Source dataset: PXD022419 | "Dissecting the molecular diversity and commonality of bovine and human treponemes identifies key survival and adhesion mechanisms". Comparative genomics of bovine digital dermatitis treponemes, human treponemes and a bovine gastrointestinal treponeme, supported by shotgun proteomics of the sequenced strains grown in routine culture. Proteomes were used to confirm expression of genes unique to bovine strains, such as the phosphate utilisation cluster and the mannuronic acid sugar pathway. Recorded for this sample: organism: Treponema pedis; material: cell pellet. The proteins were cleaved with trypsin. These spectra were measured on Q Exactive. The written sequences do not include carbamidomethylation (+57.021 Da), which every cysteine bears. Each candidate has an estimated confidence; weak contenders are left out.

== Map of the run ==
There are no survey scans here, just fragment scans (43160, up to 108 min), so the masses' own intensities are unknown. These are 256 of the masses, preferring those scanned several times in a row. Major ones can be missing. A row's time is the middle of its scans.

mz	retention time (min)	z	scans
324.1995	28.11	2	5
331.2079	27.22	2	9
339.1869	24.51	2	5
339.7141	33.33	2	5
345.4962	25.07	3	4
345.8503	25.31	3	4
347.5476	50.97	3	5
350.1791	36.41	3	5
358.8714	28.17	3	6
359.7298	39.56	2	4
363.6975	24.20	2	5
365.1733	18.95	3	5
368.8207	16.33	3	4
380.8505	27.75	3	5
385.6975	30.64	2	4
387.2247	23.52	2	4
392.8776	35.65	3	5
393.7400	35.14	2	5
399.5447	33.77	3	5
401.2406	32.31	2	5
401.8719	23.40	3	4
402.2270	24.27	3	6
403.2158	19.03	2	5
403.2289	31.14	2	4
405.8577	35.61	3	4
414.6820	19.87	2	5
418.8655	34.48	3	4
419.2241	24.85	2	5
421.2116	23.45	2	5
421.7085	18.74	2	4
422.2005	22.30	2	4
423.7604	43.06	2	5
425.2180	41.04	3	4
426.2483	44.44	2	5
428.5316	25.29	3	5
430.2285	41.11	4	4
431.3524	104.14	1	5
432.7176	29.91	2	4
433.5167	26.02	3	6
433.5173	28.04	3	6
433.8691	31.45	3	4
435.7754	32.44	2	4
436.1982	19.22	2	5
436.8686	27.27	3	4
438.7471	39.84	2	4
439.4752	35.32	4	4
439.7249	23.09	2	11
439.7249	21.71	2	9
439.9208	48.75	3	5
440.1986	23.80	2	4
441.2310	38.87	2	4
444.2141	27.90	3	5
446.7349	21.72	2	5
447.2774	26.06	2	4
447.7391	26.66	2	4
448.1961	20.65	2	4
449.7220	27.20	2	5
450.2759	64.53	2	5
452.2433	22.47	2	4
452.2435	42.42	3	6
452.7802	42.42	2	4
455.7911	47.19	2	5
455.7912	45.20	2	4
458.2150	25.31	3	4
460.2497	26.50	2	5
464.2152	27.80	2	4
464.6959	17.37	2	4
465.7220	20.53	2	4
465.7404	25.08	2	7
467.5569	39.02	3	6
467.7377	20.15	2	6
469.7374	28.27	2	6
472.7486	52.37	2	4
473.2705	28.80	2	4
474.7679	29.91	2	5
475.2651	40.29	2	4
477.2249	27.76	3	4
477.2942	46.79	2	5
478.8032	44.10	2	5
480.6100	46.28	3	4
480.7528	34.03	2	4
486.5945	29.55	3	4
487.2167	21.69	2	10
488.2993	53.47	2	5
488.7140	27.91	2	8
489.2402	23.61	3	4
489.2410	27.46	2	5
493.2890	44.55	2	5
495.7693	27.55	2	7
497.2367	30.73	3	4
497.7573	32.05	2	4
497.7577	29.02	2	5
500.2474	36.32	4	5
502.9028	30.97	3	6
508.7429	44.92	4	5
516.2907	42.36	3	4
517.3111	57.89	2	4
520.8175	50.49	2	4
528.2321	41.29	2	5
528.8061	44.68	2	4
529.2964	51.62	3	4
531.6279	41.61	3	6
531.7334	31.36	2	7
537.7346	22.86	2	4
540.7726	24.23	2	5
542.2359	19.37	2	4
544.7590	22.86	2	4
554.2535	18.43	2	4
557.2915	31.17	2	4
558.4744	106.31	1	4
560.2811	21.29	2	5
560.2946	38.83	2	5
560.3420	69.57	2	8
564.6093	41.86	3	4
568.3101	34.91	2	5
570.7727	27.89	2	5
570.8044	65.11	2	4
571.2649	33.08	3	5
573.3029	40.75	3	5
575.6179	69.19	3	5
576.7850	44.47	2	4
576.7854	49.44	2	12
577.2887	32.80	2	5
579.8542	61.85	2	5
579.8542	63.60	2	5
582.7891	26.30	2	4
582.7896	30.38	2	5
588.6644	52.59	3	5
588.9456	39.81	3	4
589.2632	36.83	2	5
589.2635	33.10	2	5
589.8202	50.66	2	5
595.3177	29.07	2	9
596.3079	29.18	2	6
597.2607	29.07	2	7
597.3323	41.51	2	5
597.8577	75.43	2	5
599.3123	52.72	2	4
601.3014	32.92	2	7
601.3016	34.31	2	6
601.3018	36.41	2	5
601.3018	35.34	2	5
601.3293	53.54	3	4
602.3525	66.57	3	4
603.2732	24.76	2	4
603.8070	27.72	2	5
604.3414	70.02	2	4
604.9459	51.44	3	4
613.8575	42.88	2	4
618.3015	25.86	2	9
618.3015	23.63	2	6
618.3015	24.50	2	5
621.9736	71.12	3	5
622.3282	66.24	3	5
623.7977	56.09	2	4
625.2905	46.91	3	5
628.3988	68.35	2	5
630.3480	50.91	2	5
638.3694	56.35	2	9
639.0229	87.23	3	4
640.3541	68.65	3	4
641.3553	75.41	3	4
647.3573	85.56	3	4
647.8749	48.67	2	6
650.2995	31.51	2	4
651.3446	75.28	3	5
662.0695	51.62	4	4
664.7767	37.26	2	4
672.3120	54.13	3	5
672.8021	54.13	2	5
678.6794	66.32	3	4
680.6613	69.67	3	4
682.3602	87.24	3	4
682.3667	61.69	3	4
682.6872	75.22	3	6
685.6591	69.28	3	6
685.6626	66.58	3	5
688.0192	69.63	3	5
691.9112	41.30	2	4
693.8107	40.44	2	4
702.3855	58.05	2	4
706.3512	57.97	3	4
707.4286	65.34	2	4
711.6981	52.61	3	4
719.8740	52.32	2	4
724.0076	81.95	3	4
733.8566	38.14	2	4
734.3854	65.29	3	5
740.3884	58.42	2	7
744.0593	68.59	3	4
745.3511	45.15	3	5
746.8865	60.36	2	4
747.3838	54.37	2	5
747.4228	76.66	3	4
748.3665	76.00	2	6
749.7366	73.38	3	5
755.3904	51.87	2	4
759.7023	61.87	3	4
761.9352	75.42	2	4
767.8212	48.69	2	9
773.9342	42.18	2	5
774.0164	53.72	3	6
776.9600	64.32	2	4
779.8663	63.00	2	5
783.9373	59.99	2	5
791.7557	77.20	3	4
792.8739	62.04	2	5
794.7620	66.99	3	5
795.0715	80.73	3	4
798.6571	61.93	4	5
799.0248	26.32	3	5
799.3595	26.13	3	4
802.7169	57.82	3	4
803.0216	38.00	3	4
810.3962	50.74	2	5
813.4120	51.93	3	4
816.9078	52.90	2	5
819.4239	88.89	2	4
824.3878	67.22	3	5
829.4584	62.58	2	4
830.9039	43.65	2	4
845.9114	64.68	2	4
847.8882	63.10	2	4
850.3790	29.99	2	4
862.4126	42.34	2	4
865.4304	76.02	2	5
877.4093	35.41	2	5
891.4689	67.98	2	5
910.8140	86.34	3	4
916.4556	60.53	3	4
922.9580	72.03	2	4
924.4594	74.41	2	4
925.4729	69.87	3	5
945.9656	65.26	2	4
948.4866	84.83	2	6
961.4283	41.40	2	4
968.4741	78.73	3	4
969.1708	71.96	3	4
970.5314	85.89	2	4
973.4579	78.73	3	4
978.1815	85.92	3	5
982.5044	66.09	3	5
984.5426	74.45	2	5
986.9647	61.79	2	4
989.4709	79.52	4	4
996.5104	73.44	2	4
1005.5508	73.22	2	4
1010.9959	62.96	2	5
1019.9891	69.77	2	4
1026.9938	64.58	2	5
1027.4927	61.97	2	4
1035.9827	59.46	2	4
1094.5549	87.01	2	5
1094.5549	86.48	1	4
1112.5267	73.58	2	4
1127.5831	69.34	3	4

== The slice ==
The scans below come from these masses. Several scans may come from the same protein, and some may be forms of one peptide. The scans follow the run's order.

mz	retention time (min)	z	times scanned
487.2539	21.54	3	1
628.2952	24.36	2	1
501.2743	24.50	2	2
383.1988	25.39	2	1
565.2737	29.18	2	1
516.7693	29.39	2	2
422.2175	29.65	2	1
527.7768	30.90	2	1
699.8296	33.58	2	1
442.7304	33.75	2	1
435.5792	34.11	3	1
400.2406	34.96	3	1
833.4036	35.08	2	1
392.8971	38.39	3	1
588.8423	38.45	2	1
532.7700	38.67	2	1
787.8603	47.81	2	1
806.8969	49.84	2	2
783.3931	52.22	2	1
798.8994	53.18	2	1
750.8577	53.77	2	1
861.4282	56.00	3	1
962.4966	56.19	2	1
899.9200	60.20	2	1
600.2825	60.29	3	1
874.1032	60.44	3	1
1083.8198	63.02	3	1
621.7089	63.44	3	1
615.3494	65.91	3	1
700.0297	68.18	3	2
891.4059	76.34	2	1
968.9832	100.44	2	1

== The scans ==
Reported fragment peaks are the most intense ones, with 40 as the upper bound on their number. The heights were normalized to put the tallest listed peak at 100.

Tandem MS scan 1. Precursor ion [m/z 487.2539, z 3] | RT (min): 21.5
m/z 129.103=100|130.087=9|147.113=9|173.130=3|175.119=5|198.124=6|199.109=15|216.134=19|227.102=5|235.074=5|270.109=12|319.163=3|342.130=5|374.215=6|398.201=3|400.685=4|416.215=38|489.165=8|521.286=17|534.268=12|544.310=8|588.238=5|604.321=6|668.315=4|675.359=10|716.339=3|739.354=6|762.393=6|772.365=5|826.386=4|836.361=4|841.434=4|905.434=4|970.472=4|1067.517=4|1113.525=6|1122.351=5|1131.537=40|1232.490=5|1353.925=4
Assignments:
- 147.11: y1 +K
- 319.16: y3 +GD
- 416.22: y4 +P
- 544.31: y5 +K
- 905.43: y8 +DM[Oxidation]V
- 1131.54: y10 +PE
- 129.10: y1-18
- 130.09: y1-17
- 398.20: y4-18
- 1113.53: y10-18
- 173.13: a2
- 270.11: int PGD
- 342.13: int PED
- 489.17: int PEDM[Oxidation]
- 588.24: int PEDM[Oxidation]V
Call: ISKPEDM[Oxidation]VKPGDK, secure, 99%
From: Cytidylate kinase (cmk, S6A0W4, Treponema pedis)
Apparently also in the isolation window: M[Oxidation]SAM[Oxidation]FAQR (2+), giving y1 175.12, b2 235.07, y3 374.22, y4 521.29, y5 668.32, y6 739.35, y7 826.39

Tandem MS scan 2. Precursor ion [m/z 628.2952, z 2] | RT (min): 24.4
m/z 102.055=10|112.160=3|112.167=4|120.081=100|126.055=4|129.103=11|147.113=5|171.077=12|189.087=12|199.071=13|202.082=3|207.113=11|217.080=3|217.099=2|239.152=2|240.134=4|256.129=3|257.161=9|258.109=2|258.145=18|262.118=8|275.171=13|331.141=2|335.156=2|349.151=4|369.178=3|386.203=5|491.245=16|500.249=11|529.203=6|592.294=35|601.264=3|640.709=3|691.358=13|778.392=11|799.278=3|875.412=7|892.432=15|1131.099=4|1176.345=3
Assignments:
- 147.11: y1 +K
- 275.17: y2 +Q
- 491.25: y4 +SE
- 592.29: y5 +T
- 691.36: y6 +V
- 778.39: y7 +S
- 892.43: y8 +N
- 217.08: b2 +ES
- 129.10: y1-18
- 257.16: y2-18
- 258.15: y2-17
- 386.20: y3-18
- 875.41: y8-17
- 199.07: b2-18
- 102.06: a1
- 189.09: a2
- 202.08: int NS
- 258.11: int EQ
- 262.12: int FN
- 331.14: int SFN-18
- 349.15: int SFN
- 120.08: immonium F
Call: ESFNSVTSEQK, secure, 99%
From: Modulator of DNA gyrase (TPE_2007, S6A4J1, Treponema pedis)

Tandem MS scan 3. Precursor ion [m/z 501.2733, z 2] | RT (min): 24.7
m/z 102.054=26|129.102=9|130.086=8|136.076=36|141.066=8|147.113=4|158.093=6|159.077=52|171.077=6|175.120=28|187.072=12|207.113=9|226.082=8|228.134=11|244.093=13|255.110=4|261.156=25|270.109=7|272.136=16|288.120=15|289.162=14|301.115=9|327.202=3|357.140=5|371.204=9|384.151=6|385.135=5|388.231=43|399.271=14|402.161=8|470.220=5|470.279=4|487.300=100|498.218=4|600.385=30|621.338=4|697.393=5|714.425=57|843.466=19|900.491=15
Assignments:
- 175.12: y1 +R
- 289.16: y2 +N
- 388.23: y3 +V
- 487.30: y4 +V
- 600.39: y5 +I
- 714.43: y6 +N
- 843.47: y7 +E
- 900.49: y8 +G
- 159.08: b2 +TG
- 288.12: b3 +E
- 402.16: b4 +N
- 158.09: y1-17
- 272.14: y2-17
- 371.20: y3-17
- 697.39: y6-17
- 141.07: b2-18
- 270.11: b3-18
- 384.15: b4-18
- 385.14: b4-17
- 498.22: b5-17
- 187.07: int GE
- 226.08: int EN-18
- 228.13: int NI
- 244.09: int EN
- 301.12: int GEN
- 327.20: int NIV
- 102.05: immonium E
Call: TGENIVVNR, secure, 99%
From: Cytidylate kinase (cmk, S6A0W4, Treponema pedis)

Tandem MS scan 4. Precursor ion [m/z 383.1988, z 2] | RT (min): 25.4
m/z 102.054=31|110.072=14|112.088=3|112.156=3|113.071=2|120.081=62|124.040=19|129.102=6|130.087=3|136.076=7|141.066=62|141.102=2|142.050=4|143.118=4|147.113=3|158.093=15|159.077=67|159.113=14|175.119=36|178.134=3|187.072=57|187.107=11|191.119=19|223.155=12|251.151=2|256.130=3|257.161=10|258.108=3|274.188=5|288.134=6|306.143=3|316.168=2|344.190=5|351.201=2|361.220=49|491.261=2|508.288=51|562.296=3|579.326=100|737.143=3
Assignments:
- 175.12: y1 +R
- 274.19: y2 +V
- 361.22: y3 +S
- 508.29: y4 +F
- 579.33: y5 +A
- 187.07: b2 +GE
- 258.11: b3 +A
- 158.09: y1-17
- 257.16: y2-17
- 344.19: y3-17
- 491.26: y4-17
- 562.30: y5-17
- 159.08: a2
- 159.11: int SV-28
- 187.11: int SV
- 288.13: int AFS-18
- 306.14: int AFS
- 102.05: immonium E
- 112.09: immonium R-17
- 120.08: immonium F
Call: GEAFSVR, secure, 99%
From: Modulator of DNA gyrase (TPE_2007, S6A4J1, Treponema pedis)

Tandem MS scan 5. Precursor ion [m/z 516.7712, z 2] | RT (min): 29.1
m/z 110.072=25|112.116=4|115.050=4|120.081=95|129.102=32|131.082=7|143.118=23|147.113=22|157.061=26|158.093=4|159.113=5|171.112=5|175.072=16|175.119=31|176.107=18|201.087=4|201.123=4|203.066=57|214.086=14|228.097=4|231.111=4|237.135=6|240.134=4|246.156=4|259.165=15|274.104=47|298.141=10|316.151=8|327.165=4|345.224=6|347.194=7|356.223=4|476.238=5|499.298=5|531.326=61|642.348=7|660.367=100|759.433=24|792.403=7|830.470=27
Assignments:
- 175.12: y1 +R
- 246.16: y2 +A
- 345.22: y3 +V
- 531.33: y5 +SV
- 660.37: y6 +E
- 759.43: y7 +V
- 830.47: y8 +A
- 203.07: b2 +SD
- 274.10: b3 +A
- 158.09: y1-17
- 175.07: a2
- 143.12: int AV-28
- 171.11: int AV
- 298.14: int VES-18
- 316.15: int VES
Call: SDAVESVVAR, secure, 99%
From: Cytidylate kinase (cmk, S6A0W4, Treponema pedis)

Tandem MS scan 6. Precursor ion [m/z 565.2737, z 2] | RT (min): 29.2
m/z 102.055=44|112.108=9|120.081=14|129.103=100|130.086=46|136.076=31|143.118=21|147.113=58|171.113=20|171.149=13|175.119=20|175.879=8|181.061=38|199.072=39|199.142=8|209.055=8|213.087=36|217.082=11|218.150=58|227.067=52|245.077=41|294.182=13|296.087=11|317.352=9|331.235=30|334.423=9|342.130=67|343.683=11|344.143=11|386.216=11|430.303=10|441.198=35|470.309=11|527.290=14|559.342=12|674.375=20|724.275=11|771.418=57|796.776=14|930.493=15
Assignments:
- 147.11: y1 +K
- 218.15: y2 +A
- 331.24: y3 +L
- 430.30: y4 +V
- 559.34: y5 +E
- 674.38: y6 +D
- 771.42: y7 +P
- 386.22: y7^2
- 245.08: b2 +ED
- 129.10: y1-18
- 130.09: y1-17
- 227.07: b2-18
- 102.06: a1
- 217.08: a2
- 213.09: int PD
- 342.13: int PDE
- 344.14: int DEV
- 441.20: int PDEV
Call: EDNPDEVLAK, secure, 99%
From: Cytidylate kinase (cmk, S6A0W4, Treponema pedis)

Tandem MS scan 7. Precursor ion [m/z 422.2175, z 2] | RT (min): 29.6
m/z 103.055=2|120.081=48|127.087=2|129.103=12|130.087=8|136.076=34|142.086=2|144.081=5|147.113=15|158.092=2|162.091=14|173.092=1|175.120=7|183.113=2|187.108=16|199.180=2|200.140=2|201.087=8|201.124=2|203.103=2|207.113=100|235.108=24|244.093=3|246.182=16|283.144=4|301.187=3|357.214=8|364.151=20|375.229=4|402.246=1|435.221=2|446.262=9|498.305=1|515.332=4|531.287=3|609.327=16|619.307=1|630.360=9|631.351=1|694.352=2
Assignments:
- 147.11: y1 +K
- 246.18: y2 +V
- 375.23: y3 +E
- 446.26: y4 +A
- 609.33: y5 +Y
- 235.11: b2 +SF
- 129.10: y1-18
- 130.09: y1-17
- 357.21: y3-18
- 207.11: a2
- 173.09: int AE-28
- 201.09: int AE
- 364.15: int YAE
- 120.08: immonium F
- 136.08: immonium Y
Call: SFYAEVK, probable, 90%
From: Modulator of DNA gyrase (TPE_2007, S6A4J1, Treponema pedis)

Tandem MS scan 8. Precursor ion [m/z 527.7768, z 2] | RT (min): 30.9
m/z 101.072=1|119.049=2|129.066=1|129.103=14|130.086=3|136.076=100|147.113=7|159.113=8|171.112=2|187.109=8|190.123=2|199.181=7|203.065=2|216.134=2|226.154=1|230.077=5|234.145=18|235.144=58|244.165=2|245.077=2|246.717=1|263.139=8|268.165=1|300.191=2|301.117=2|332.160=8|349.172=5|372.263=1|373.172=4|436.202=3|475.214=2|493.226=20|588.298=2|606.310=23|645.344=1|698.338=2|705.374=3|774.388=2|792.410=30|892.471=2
Assignments:
- 147.11: y1 +K
- 234.15: y2 +S
- 349.17: y3 +D
- 436.20: y4 +S
- 493.23: y5 +G
- 606.31: y6 +L
- 705.37: y7 +V
- 792.41: y8 +S
- 263.14: b2 +YV
- 129.10: y1-18
- 130.09: y1-17
- 216.13: y2-18
- 475.21: y5-18
- 588.30: y6-18
- 332.16: b3-18
- 235.14: a2
- 159.11: int VS-28
- 171.11: int LG
- 187.11: int VS
- 203.07: int SD
- 300.19: int SVL
- 373.17: int LGSD
- 136.08: immonium Y
Call: YVSVLGSDSK, secure, 99%
From: Modulator of DNA gyrase (TPE_2007, S6A4J1, Treponema pedis)

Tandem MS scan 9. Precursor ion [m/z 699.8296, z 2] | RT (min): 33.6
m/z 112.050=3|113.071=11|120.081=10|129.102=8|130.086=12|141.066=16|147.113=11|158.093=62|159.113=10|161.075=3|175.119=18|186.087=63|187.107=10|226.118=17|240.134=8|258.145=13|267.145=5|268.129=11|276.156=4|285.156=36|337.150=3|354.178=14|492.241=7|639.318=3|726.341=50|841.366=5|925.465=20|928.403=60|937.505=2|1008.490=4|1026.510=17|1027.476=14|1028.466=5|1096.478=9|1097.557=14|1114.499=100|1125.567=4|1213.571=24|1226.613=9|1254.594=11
Assignments:
- 175.12: y1 +R
- 492.24: y4 +STE
- 639.32: y5 +F
- 726.34: y6 +S
- 841.37: y7 +D
- 928.40: y8 +S
- 1027.48: y9 +V
- 1114.50: y10 +S
- 1213.57: y11 +V
- 186.09: b2 +NA
- 285.16: b3 +V
- 267.15: b3-18
- 268.13: b3-17
- 354.18: b4-18
- 158.09: a2
- 159.11: int VS-28
- 187.11: int VS
- 240.13: int AVS-18
- 258.15: int AVS
- 120.08: immonium F
Call: NAVSVSDSFSTER, secure, 99%
From: Modulator of DNA gyrase (TPE_2007, S6A4J1, Treponema pedis)

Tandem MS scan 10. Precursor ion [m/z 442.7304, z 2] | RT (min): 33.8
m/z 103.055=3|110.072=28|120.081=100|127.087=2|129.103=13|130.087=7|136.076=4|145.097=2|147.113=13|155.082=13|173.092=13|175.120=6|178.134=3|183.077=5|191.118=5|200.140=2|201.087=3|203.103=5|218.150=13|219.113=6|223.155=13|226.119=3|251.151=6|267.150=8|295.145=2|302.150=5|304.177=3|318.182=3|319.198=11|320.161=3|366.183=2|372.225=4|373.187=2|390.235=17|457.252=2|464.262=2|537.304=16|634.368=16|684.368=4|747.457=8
Assignments:
- 147.11: y1 +K
- 218.15: y2 +A
- 319.20: y3 +T
- 390.24: y4 +A
- 537.30: y5 +F
- 684.37: y6 +F
- 201.09: b2 +EA
- 129.10: y1-18
- 130.09: y1-17
- 200.14: y2-18
- 372.23: y4-18
- 183.08: b2-18
- 173.09: a2
- 320.16: a3
- 191.12: int AF-28
- 219.11: int AF
- 267.15: int FF-28
- 295.15: int FF
- 366.18: int AFF
- 120.08: immonium F
Call: EAFFATAK, secure, 99%
From: Cytidylate kinase (cmk, S6A0W4, Treponema pedis)

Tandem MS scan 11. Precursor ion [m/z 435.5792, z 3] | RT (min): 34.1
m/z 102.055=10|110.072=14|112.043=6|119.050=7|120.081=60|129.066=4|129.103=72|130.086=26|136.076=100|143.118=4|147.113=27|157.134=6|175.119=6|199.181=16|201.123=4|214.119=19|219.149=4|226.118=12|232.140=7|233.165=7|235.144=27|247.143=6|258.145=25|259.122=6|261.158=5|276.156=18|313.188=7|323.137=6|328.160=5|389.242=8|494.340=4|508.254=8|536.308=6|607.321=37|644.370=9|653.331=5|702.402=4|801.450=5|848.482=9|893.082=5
Assignments:
- 147.11: y1 +K
- 276.16: y2 +E
- 389.24: y3 +I
- 536.31: y4 +F
- 848.48: y7 +VNV
- 214.12: b2 +VN
- 129.10: y1-18
- 130.09: y1-17
- 258.15: y2-18
- 653.33: b6-17
- 313.19: int VNV
- 102.06: immonium E
- 120.08: immonium F
Call: VNDKVNVFIEK, secure, 99%
From: Cytidylate kinase (cmk, S6A0W4, Treponema pedis)

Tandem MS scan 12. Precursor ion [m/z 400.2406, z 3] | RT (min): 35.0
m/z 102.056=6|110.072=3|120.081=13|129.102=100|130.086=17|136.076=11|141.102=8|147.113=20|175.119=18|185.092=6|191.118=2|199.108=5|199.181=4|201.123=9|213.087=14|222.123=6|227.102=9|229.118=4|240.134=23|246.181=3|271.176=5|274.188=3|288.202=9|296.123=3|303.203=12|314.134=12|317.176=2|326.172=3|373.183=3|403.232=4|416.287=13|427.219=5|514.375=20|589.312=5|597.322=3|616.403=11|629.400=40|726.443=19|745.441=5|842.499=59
Assignments:
- 147.11: y1 +K
- 246.18: y2 +V
- 303.20: y3 +G
- 416.29: y4 +L
- 616.40: y6 +SL
- 745.44: y7 +E
- 842.50: y8 +P
- 229.12: b2 +VE
- 129.10: y1-18
- 130.09: y1-17
- 201.12: a2
- 296.12: int PES-18
- 314.13: int PES
- 427.22: int PESL
- 597.32: int PESLLG
- 102.06: immonium E
Call: VEKPESLLGVK, secure, 99%
From: Cytidylate kinase (cmk, S6A0W4, Treponema pedis)

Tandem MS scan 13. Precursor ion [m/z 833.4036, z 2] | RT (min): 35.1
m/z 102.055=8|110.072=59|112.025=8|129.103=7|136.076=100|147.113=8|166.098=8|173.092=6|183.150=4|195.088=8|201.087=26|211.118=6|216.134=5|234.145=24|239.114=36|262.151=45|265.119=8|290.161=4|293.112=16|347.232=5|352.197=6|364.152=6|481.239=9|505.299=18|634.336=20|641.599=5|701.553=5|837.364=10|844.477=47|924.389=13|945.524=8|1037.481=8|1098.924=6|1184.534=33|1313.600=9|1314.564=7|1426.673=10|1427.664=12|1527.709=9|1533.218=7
Assignments:
- 147.11: y1 +K
- 234.15: y2 +S
- 347.23: y3 +I
- 505.30: y5 +GT
- 634.34: y6 +E
- 844.48: y8 +PI
- 945.52: y9 +T
- 201.09: b2 +EA
- 364.15: b3 +Y
- 129.10: y1-18
- 216.13: y2-18
- 102.06: a1
- 173.09: a2
- 265.12: int YE-28
- 293.11: int YE
- 136.08: immonium Y
Call: EAYENNTPIEGTISK, secure, 99%
From: Cytidylate kinase (cmk, S6A0W4, Treponema pedis)
Apparently also in the isolation window: HTIEFLSSGTSQDSR (2+), giving b2 239.11, y2 262.15, b3 352.20, b4 481.24, y10 1037.48, y12 1313.60, y13 1426.67

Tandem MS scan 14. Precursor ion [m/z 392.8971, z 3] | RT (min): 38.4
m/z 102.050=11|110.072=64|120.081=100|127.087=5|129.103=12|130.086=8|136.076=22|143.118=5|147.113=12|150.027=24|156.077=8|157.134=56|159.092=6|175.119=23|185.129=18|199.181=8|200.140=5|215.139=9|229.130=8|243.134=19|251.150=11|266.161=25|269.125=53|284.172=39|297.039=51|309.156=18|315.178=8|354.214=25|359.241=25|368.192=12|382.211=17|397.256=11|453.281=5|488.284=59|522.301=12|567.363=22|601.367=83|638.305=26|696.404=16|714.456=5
Assignments:
- 147.11: y1 +K
- 284.17: y2 +H
- 397.26: y3 +I
- 567.36: y5 +GL
- 696.40: y6 +E
- 368.19: b4
- 129.10: y1-18
- 130.09: y1-17
- 266.16: y2-18
- 110.07: immonium H
Call: VPGNIEGLIHK, secure, 99%
From: Cytidylate kinase (cmk, S6A0W4, Treponema pedis)

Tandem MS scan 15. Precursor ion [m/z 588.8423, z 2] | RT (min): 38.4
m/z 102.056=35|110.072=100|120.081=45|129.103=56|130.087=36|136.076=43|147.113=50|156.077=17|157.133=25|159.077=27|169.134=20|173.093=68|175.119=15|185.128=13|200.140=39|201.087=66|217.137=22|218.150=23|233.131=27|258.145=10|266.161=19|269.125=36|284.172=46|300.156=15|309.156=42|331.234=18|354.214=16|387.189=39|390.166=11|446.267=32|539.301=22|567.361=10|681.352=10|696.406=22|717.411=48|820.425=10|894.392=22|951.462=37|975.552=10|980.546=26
The same neutral mass as scan 14, in a different charge state and at about the same time. Shared peaks include that scan's y1, y2, y5 and y6.
Assignments:
- 147.11: y1 +K
- 284.17: y2 +H
- 567.36: y5 +GLI
- 696.41: y6 +E
- 980.55: y9 +GNI
- 539.30: y10^2 +P
- 129.10: y1-18
- 130.09: y1-17
- 266.16: y2-18
- 169.13: a2
- 269.13: int PGN
- 300.16: int IEG
- 102.06: immonium E
- 110.07: immonium H
Call: VPGNIEGLIHK, secure, 99%
From: Cytidylate kinase (cmk, S6A0W4, Treponema pedis)

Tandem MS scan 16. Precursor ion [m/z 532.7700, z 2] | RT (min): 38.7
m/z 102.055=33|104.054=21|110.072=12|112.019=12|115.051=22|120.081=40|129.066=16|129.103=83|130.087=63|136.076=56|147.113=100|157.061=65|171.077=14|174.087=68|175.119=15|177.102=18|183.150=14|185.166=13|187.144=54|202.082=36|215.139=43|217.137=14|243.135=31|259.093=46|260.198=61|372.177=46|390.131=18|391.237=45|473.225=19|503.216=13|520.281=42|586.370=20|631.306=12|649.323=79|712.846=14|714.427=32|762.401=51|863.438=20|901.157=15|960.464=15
Assignments:
- 147.11: y1 +K
- 260.20: y2 +I
- 391.24: y3 +M
- 520.28: y4 +E
- 649.32: y5 +E
- 762.40: y6 +L
- 202.08: b2 +NS
- 129.10: y1-18
- 130.09: y1-17
- 631.31: y5-18
- 174.09: a2
- 187.14: int TL-28
- 215.14: int TL
- 243.14: int LE
- 259.09: int EE
- 372.18: int LEE
- 390.13: int EEM
- 473.23: int TLEE
- 503.22: int LEEM
- 102.06: immonium E
- 104.05: immonium M
Call: NSTLEEMIK, secure, 99%
From: Modulator of DNA gyrase (TPE_2007, S6A4J1, Treponema pedis)

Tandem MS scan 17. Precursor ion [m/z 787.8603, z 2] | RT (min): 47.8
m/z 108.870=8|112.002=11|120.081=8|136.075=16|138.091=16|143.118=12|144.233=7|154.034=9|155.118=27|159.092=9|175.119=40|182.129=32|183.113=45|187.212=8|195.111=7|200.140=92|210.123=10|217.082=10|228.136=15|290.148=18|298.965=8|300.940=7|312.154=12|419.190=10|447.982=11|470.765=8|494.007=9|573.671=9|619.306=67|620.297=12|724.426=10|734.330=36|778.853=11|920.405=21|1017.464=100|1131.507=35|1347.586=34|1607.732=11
Assignments:
- 175.12: y1 +R
- 290.15: y2 +D
- 419.19: y3 +E
- 619.31: y5 +SI
- 734.33: y6 +D
- 920.41: y7 +W
- 1017.46: y8 +P
- 1131.51: y9 +N
- 1347.59: y11 +TD
- 228.14: b2 +QV
- 210.12: b2-18
- 312.15: b3-17
- 200.14: a2
- 778.85: p-18^2
- 217.08: int TD
- 159.09: immonium W
Call: QVTDNPWDSIEDR, secure, 99%
From: Cytidylate kinase (cmk, S6A0W4, Treponema pedis)

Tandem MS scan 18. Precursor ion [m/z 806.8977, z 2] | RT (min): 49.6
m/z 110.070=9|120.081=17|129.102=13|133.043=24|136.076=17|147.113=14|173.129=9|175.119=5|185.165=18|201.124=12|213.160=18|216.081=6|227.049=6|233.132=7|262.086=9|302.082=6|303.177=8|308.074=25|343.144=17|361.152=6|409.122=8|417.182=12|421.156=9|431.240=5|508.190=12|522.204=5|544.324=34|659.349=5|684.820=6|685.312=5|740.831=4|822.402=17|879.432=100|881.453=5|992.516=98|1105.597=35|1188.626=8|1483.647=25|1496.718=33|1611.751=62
Assignments:
- 175.12: y1 +R
- 303.18: y3 +AG
- 431.24: y4 +Q
- 544.32: y5 +I
- 659.35: y6 +D
- 879.43: y8 +GY
- 992.52: y9 +L
- 1105.60: y10 +I
- 201.12: b2 +VT
- 361.15: b3 +C
- 508.19: b4 +M[Oxidation]
- 343.14: b3-18
- 173.13: a2
- 262.09: int TC
- 308.07: int CM[Oxidation]
- 409.12: int TCM[Oxidation]
- 421.16: int CM[Oxidation]I
- 522.20: int TCM[Oxidation]I
- 133.04: immonium C(cam)
- 136.08: immonium Y
Call: VTCM[Oxidation]ILGYDIQAGR, secure, 99%
From: Cytidylate kinase (cmk, S6A0W4, Treponema pedis)

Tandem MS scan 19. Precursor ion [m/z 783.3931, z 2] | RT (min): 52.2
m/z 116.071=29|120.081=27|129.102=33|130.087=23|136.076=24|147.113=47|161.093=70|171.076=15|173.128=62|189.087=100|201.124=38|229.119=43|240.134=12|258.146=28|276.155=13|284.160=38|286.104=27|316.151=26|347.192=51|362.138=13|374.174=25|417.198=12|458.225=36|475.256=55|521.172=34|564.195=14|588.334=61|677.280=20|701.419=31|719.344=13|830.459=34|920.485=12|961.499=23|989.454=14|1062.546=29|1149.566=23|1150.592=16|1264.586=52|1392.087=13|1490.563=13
Assignments:
- 147.11: y1 +K
- 276.16: y2 +E
- 347.19: y3 +A
- 475.26: y4 +Q
- 588.33: y5 +L
- 701.42: y6 +L
- 830.46: y7 +E
- 961.50: y8 +M
- 1062.55: y9 +T
- 1149.57: y10 +S
- 1264.59: y11 +D
- 189.09: b2 +TS
- 417.20: b4 +ID
- 129.10: y1-18
- 130.09: y1-17
- 258.15: y2-18
- 458.23: y4-17
- 171.08: b2-18
- 284.16: b3-18
- 161.09: a2
- 173.13: int SI-28
- 201.12: int SI
- 229.12: int ID
- 316.15: int SID
- 362.14: int TME
- 374.17: int MEL
Call: TSIDSTMELLQAEK, secure, 99%
From: Modulator of DNA gyrase (TPE_2007, S6A4J1, Treponema pedis)

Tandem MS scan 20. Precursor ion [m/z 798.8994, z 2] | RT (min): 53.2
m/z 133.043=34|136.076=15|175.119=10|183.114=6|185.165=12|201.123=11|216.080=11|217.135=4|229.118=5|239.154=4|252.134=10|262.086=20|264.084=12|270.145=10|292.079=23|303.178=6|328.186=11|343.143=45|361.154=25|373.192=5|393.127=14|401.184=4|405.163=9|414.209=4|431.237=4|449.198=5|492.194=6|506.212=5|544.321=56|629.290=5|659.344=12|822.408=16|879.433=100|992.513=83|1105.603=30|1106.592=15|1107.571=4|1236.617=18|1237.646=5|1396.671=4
Compared with scan 18, this peptide measures about 16.00 Da lighter. Recurring here: that scan's y1, y3, y4, y5, y6, y8, y9 and y10. Moved by the same mass: scan 18's b4 to 492.19.
Assignments:
- 175.12: y1 +R
- 303.18: y3 +AG
- 431.24: y4 +Q
- 544.32: y5 +I
- 659.34: y6 +D
- 822.41: y7 +Y
- 879.43: y8 +G
- 992.51: y9 +L
- 1105.60: y10 +I
- 1396.67: y12 +CM
- 201.12: b2 +VT
- 361.15: b3 +C
- 492.19: b4 +M
- 414.21: y4-17
- 183.11: b2-18
- 343.14: b3-18
- 229.12: int DI
- 262.09: int TC
- 264.08: int CM-28
- 292.08: int CM
- 393.13: int TCM
- 405.16: int CMI
- 506.21: int TCMI
- 133.04: immonium C(cam)
- 136.08: immonium Y
Call: VTCMILGYDIQAGR, secure, 99%
From: Cytidylate kinase (cmk, S6A0W4, Treponema pedis)

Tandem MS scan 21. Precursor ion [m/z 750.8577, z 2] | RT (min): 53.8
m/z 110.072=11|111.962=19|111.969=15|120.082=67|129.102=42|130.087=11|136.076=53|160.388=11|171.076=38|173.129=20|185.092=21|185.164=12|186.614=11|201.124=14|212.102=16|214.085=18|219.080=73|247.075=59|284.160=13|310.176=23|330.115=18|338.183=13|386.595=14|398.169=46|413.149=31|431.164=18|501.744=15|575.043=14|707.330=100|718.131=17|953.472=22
Assignments:
- 310.18: y2 +YK
- 707.33: y6
- 953.47: y8 +VF
- 247.08: b2 +DM
- 129.10: y1-18
- 130.09: y1-17
- 330.12: b3-18
- 431.16: b4-18
- 219.08: a2
- 173.13: int TV-28
- 201.12: int TV
- 212.10: int PN
- 398.17: int PNAD
- 120.08: immonium F
- 136.08: immonium Y
Call: DMTTVVFPNADYK, probable, 90%
From: Cytidylate kinase (cmk, S6A0W4, Treponema pedis)

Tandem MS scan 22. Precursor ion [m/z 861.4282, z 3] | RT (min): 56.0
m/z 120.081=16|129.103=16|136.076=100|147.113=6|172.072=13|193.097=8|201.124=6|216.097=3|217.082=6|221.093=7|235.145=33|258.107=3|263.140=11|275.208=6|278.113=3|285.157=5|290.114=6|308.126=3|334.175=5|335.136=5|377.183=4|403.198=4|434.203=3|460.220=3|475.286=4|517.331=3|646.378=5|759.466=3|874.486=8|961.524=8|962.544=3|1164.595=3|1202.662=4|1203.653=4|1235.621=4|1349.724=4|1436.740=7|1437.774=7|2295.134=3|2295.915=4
Assignments:
- 147.11: y1 +K
- 275.21: y2 +K
- 517.33: y4 +EI
- 646.38: y5 +E
- 759.47: y6 +I
- 874.49: y7 +D
- 1202.66: y10 +NTL
- 1349.72: y11 +F
- 263.14: b2 +VY
- 377.18: b3 +N
- 434.20: b4 +G
- 129.10: y1-18
- 235.15: a2
- 172.07: int NG
- 193.10: int GY-28
- 216.10: int NT
- 217.08: int SE
- 221.09: int GY
- 278.11: int YN
- 285.16: int NGI
- 290.11: int GYS-18
- 308.13: int GYS
- 334.18: int IGY
- 335.14: int YNG
- 120.08: immonium F
- 136.08: immonium Y
Call: VYNGIGYSEYSFNTLDIEEIKK, secure, 99%
From: Modulator of DNA gyrase (TPE_2007, S6A4J1, Treponema pedis)

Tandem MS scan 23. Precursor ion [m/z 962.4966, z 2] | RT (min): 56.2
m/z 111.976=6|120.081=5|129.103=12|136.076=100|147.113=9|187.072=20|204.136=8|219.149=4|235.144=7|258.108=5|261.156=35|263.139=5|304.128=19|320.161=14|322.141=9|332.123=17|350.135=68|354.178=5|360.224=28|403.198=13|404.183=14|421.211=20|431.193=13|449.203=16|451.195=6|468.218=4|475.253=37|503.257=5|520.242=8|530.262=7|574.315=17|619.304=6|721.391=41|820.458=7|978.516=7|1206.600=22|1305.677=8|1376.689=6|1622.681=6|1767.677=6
Assignments:
- 147.11: y1 +K
- 204.14: y2 +G
- 261.16: y3 +G
- 360.22: y4 +V
- 475.25: y5 +D
- 574.32: y6 +V
- 721.39: y7 +F
- 820.46: y8 +V
- 978.52: y10 +GT
- 1206.60: y12 +NN
- 1305.68: y13 +V
- 187.07: b2 +EG
- 350.14: b3 +Y
- 449.20: b4 +V
- 619.30: b6 +VA
- 129.10: y1-18
- 332.12: b3-18
- 431.19: b4-18
- 530.26: b5-18
- 322.14: a3
- 421.21: a4
- 235.14: int YV-28
- 263.14: int YV
- 320.16: int GYV
- 120.08: immonium F
- 136.08: immonium Y
Call: EGYVVAVNNGTVFVDVGGK, secure, 99%
From: Cytidylate kinase (cmk, S6A0W4, Treponema pedis)

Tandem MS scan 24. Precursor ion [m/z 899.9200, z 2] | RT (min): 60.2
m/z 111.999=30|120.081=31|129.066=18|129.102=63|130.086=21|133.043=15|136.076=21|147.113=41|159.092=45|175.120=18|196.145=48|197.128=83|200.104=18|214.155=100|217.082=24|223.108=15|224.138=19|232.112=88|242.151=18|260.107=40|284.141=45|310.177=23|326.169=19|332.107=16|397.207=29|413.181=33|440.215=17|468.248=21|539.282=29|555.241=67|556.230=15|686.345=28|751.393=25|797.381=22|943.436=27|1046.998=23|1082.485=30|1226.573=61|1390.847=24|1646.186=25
Assignments:
- 147.11: y1 +K
- 310.18: y2 +Y
- 397.21: y3 +S
- 468.25: y4 +A
- 539.28: y5 +A
- 686.35: y6 +F
- 943.44: y8 +EQ
- 1226.57: y10 +PW
- 242.15: b2 +QL
- 129.10: y1-18
- 130.09: y1-17
- 797.38: y7-17
- 224.14: b2-18
- 326.17: b3-17
- 440.22: b4-18
- 555.24: b5-18
- 556.23: b5-17
- 214.16: a2
- 217.08: int TD
- 284.14: int PW
- 332.11: int TDD
- 413.18: int PWE
- 120.08: immonium F
- 136.08: immonium Y
- 159.09: immonium W
Call: QLTDDPWEQFAASYK, secure, 99%
From: Cytidylate kinase (cmk, S6A0W4, Treponema pedis)

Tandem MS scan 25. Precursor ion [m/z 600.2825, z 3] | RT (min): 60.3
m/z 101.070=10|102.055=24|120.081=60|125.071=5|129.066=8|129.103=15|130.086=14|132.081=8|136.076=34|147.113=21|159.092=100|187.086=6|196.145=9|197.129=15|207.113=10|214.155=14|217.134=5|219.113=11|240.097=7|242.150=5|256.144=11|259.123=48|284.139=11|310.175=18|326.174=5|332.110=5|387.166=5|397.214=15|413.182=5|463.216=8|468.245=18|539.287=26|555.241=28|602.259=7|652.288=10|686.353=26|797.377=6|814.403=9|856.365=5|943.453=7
Same neutral mass as scan 24, in a different charge state and at about the same time. The peaks in common include that scan's b2, y1, y2, y4, y5, y6 and y8.
Assignments:
- 147.11: y1 +K
- 310.18: y2 +Y
- 468.25: y4 +AS
- 539.29: y5 +A
- 686.35: y6 +F
- 814.40: y7 +Q
- 943.45: y8 +E
- 242.15: b2 +QL
- 129.10: y1-18
- 130.09: y1-17
- 797.38: y7-17
- 326.17: b3-17
- 555.24: b5-18
- 101.07: a1
- 214.16: a2
- 219.11: int FA
- 256.14: int PW-28
- 284.14: int PW
- 332.11: int TDD
- 413.18: int PWE
- 102.06: immonium E
- 120.08: immonium F
- 136.08: immonium Y
- 159.09: immonium W
Call: QLTDDPWEQFAASYK, secure, 99%
From: Cytidylate kinase (cmk, S6A0W4, Treponema pedis)

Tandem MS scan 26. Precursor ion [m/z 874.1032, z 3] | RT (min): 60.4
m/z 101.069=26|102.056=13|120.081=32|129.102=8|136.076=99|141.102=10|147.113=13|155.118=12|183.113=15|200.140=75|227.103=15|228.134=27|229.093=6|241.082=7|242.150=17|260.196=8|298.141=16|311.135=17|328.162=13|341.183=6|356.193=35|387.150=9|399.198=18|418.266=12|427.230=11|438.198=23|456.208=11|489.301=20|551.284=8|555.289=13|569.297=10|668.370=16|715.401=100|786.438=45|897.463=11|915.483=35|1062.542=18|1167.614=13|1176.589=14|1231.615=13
Assignments:
- 147.11: y1 +K
- 260.20: y2 +I
- 418.27: y4 +GT
- 489.30: y5 +A
- 715.40: y7 +PE
- 786.44: y8 +A
- 915.48: y9 +E
- 1062.54: y10 +F
- 1176.59: y11 +N
- 228.13: b2 +NI
- 356.19: b3 +Q
- 427.23: b4 +A
- 555.29: b5 +Q
- 668.37: b6 +L
- 129.10: y1-18
- 897.46: y9-18
- 200.14: a2
- 227.10: int PE
- 229.09: int NN
- 242.15: int IQ
- 298.14: int EAP
- 328.16: int QAQ
- 387.15: int QEE
- 456.21: int PEAGT
- 101.07: immonium Q
- 102.06: immonium E
- 120.08: immonium F
- 136.08: immonium Y
Call: NIQAQLQEEYLNNFEAPEAGTIK, secure, 99%
From: Cytidylate kinase (cmk, S6A0W4, Treponema pedis)

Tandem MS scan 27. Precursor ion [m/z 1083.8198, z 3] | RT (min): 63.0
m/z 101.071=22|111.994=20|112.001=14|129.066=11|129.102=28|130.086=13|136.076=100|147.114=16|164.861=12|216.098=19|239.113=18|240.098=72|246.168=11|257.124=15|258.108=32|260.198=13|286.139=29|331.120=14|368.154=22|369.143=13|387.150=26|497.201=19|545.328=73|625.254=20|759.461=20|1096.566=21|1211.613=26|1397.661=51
Assignments:
- 147.11: y1 +K
- 260.20: y2 +L
- 545.33: y5 +GDL
- 759.46: y7 +TL
- 1211.61: y11
- 257.12: b2 +QQ
- 129.10: y1-18
- 130.09: y1-17
- 239.11: b2-18
- 240.10: b2-17
- 368.15: b3-17
- 497.20: b4-17
- 625.25: b5-18
- 101.07: a1
- 216.10: int SQ
- 258.11: int QE
- 286.14: int LGD
- 387.15: int QEE
- 136.08: immonium Y
Call: QQQEEISQYMSNEQEGEDSSYTLGDLLK, probable, 90%
From: Cytidylate kinase (cmk, S6A0W4, Treponema pedis)

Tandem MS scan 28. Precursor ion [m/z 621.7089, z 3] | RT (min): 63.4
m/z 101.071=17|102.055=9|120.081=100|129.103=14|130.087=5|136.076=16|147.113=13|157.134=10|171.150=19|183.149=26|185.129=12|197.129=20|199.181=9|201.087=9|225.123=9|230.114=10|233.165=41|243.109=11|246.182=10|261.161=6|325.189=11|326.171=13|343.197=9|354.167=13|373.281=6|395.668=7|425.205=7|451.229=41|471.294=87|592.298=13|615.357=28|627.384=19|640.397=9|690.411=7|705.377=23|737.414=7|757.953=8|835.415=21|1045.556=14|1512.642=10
Assignments: none made
Call: unidentified

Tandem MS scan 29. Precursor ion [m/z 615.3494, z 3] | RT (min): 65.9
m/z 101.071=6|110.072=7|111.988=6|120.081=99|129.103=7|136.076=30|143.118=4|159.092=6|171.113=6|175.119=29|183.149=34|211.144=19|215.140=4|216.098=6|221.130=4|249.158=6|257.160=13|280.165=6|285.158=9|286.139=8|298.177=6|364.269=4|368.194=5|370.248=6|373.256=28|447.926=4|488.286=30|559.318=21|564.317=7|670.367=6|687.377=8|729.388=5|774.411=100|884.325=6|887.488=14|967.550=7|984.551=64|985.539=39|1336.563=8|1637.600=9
Assignments:
- 175.12: y1 +R
- 373.26: y3 +VV
- 488.29: y4 +D
- 559.32: y5 +A
- 280.17: y5^2
- 687.38: y6 +Q
- 774.41: y7 +S
- 887.49: y8 +L
- 984.55: y9 +P
- 171.11: b2 +LG
- 285.16: b4 +GG
- 257.16: y2-17
- 729.39: b8-18
- 143.12: a2
- 183.15: int LP-28
- 211.14: int LP
- 215.14: int LT
- 216.10: int SQ
- 286.14: int ADV
- 298.18: int PLS
- 101.07: immonium Q
- 120.08: immonium F
Call: LGGGLTTFLPLSQADVVR, secure, 99%
From: Cytidylate kinase (cmk, S6A0W4, Treponema pedis)

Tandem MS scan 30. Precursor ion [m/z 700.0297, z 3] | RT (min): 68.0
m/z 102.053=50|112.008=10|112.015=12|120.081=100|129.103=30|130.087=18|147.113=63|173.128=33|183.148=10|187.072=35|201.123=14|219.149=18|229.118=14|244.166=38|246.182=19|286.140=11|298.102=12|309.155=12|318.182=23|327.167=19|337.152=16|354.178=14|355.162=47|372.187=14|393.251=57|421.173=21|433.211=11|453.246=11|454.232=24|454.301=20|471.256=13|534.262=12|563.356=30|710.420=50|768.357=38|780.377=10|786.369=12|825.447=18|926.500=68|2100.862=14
Assignments:
- 147.11: y1 +K
- 246.18: y2 +V
- 393.25: y3 +F
- 563.36: y5 +GI
- 710.42: y6 +F
- 825.45: y7 +D
- 926.50: y8 +T
- 372.19: b4
- 471.26: b5 +V
- 786.37: b8 +EGE
- 129.10: y1-18
- 130.09: y1-17
- 354.18: b4-18
- 355.16: b4-17
- 453.25: b5-18
- 454.23: b5-17
- 768.36: b8-18
- 173.13: int SI-28
- 187.07: int EG
- 201.12: int SI
- 229.12: int VE
- 286.14: int VEG
- 318.18: int FGI
- 421.17: int TDFG
- 433.21: int DFGI
- 120.08: immonium F
Call: QGSVVEGEVSSITDFGIFVK, secure, 99%
From: Cytidylate kinase (cmk, S6A0W4, Treponema pedis)

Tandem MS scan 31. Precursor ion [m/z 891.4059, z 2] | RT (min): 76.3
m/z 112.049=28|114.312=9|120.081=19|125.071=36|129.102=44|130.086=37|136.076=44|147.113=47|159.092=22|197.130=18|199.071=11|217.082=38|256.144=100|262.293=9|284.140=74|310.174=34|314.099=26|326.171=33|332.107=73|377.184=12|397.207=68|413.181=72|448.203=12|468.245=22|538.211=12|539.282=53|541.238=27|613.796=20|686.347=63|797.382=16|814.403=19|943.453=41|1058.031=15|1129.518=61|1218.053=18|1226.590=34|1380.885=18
Against scan 24, the neutral mass is about 17.03 Da lighter. Recurring here: scan 24's y1, y2, y3, y4, y5, y6, y8 and y10.
Assignments:
- 147.11: y1 +K
- 310.17: y2 +Y
- 397.21: y3 +S
- 468.25: y4 +A
- 539.28: y5 +A
- 686.35: y6 +F
- 814.40: y7 +Q
- 943.45: y8 +E
- 1129.52: y9 +W
- 1226.59: y10 +P
- 613.80: y10^2
- 326.17: b3 +[Gln->pyro-Glu]-QLT
- 129.10: y1-18
- 130.09: y1-17
- 797.38: y7-17
- 538.21: b5-18
- 197.13: a2
- 199.07: int TD-18
- 217.08: int TD
- 256.14: int PW-28
- 284.14: int PW
- 314.10: int TDD-18
- 332.11: int TDD
- 377.18: int FAAS
- 413.18: int PWE
- 541.24: int PWEQ
- 120.08: immonium F
- 136.08: immonium Y
- 159.09: immonium W
Call: [Gln->pyro-Glu]-QLTDDPWEQFAASYK, secure, 99%
From: Cytidylate kinase (cmk, S6A0W4, Treponema pedis)

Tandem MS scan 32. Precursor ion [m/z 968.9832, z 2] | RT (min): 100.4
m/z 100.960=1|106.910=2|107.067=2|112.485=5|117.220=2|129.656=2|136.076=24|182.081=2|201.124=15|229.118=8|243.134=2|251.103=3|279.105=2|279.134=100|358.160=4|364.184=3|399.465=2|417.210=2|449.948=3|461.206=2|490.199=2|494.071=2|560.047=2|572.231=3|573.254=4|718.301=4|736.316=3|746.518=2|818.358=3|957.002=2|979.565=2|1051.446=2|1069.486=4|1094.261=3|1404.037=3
Assignments:
- 182.08: y1 +Y
- 279.13: y2 +P
- 229.12: b2 +DL
- 358.16: b3 +E
- 573.25: b5 +QS
- 736.32: b6 +Y
- 1069.49: b9 +VYA
- 718.30: b6-18
- 818.36: b7-17
- 201.12: a2
- 243.13: int LE
- 251.10: int SY
- 364.18: int ISY
- 136.08: immonium Y
Call: DLEQSYVYAISYLIPY, probable, 90%
From: Modulator of DNA gyrase (TPE_2007, S6A4J1, Treponema pedis)

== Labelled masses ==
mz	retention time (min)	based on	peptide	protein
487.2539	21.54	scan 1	ISKPEDM[Oxidation]VKPGDK	cmk
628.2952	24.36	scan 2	ESFNSVTSEQK	Modulator of DNA gyrase (S6A4J1)
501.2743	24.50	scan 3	TGENIVVNR	cmk
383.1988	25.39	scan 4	GEAFSVR	Modulator of DNA gyrase (S6A4J1)
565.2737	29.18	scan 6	EDNPDEVLAK	cmk
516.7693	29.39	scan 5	SDAVESVVAR	cmk
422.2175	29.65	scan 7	SFYAEVK	Modulator of DNA gyrase (S6A4J1)
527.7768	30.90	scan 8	YVSVLGSDSK	Modulator of DNA gyrase (S6A4J1)
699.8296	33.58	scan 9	NAVSVSDSFSTER	Modulator of DNA gyrase (S6A4J1)
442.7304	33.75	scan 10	EAFFATAK	cmk
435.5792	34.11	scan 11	VNDKVNVFIEK	cmk
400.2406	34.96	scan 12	VEKPESLLGVK	cmk
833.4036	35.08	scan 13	EAYENNTPIEGTISK	cmk
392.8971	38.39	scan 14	VPGNIEGLIHK	cmk
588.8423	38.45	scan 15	VPGNIEGLIHK	cmk
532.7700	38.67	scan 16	NSTLEEMIK	Modulator of DNA gyrase (S6A4J1)
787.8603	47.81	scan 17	QVTDNPWDSIEDR	cmk
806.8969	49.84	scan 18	VTCM[Oxidation]ILGYDIQAGR	cmk
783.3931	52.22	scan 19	TSIDSTMELLQAEK	Modulator of DNA gyrase (S6A4J1)
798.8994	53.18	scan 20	VTCMILGYDIQAGR	cmk
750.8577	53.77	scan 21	DMTTVVFPNADYK	cmk
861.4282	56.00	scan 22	VYNGIGYSEYSFNTLDIEEIKK	Modulator of DNA gyrase (S6A4J1)
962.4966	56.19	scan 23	EGYVVAVNNGTVFVDVGGK	cmk
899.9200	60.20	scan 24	QLTDDPWEQFAASYK	cmk
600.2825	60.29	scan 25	QLTDDPWEQFAASYK	cmk
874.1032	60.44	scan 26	NIQAQLQEEYLNNFEAPEAGTIK	cmk
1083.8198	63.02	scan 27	QQQEEISQYMSNEQEGEDSSYTLGDLLK	cmk
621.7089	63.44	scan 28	unlabelled	-
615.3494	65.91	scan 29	LGGGLTTFLPLSQADVVR	cmk
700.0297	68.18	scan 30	QGSVVEGEVSSITDFGIFVK	cmk
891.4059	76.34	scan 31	[Gln->pyro-Glu]-QLTDDPWEQFAASYK	cmk
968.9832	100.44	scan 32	DLEQSYVYAISYLIPY	Modulator of DNA gyrase (S6A4J1)

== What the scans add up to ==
- Scans 1, 3, 5, 6, 10, 11, 12, 13, 14, 15, 17, 18, 20, 21, 23, 24, 25, 26, 27, 29, 30 and 31: 18 peptides of Cytidylate kinase (cmk, S6A0W4, Treponema pedis). These scans cover residues 95-104, 134-146, 242-283, 299-309, 335-349, 359-387, 401-409, 422-429, 554-580, 587-599, 674-719, 727-736 and 768-795 of its 799 residues.
- Scans 2, 4, 7, 8, 9, 16, 19, 22 and 32: 9 peptides of Modulator of DNA gyrase (TPE_2007, S6A4J1, Treponema pedis). These scans cover residues 25-41, 43-55, 61-82, 116-133, 173-188, 220-233 and 363-371 of its 471 residues.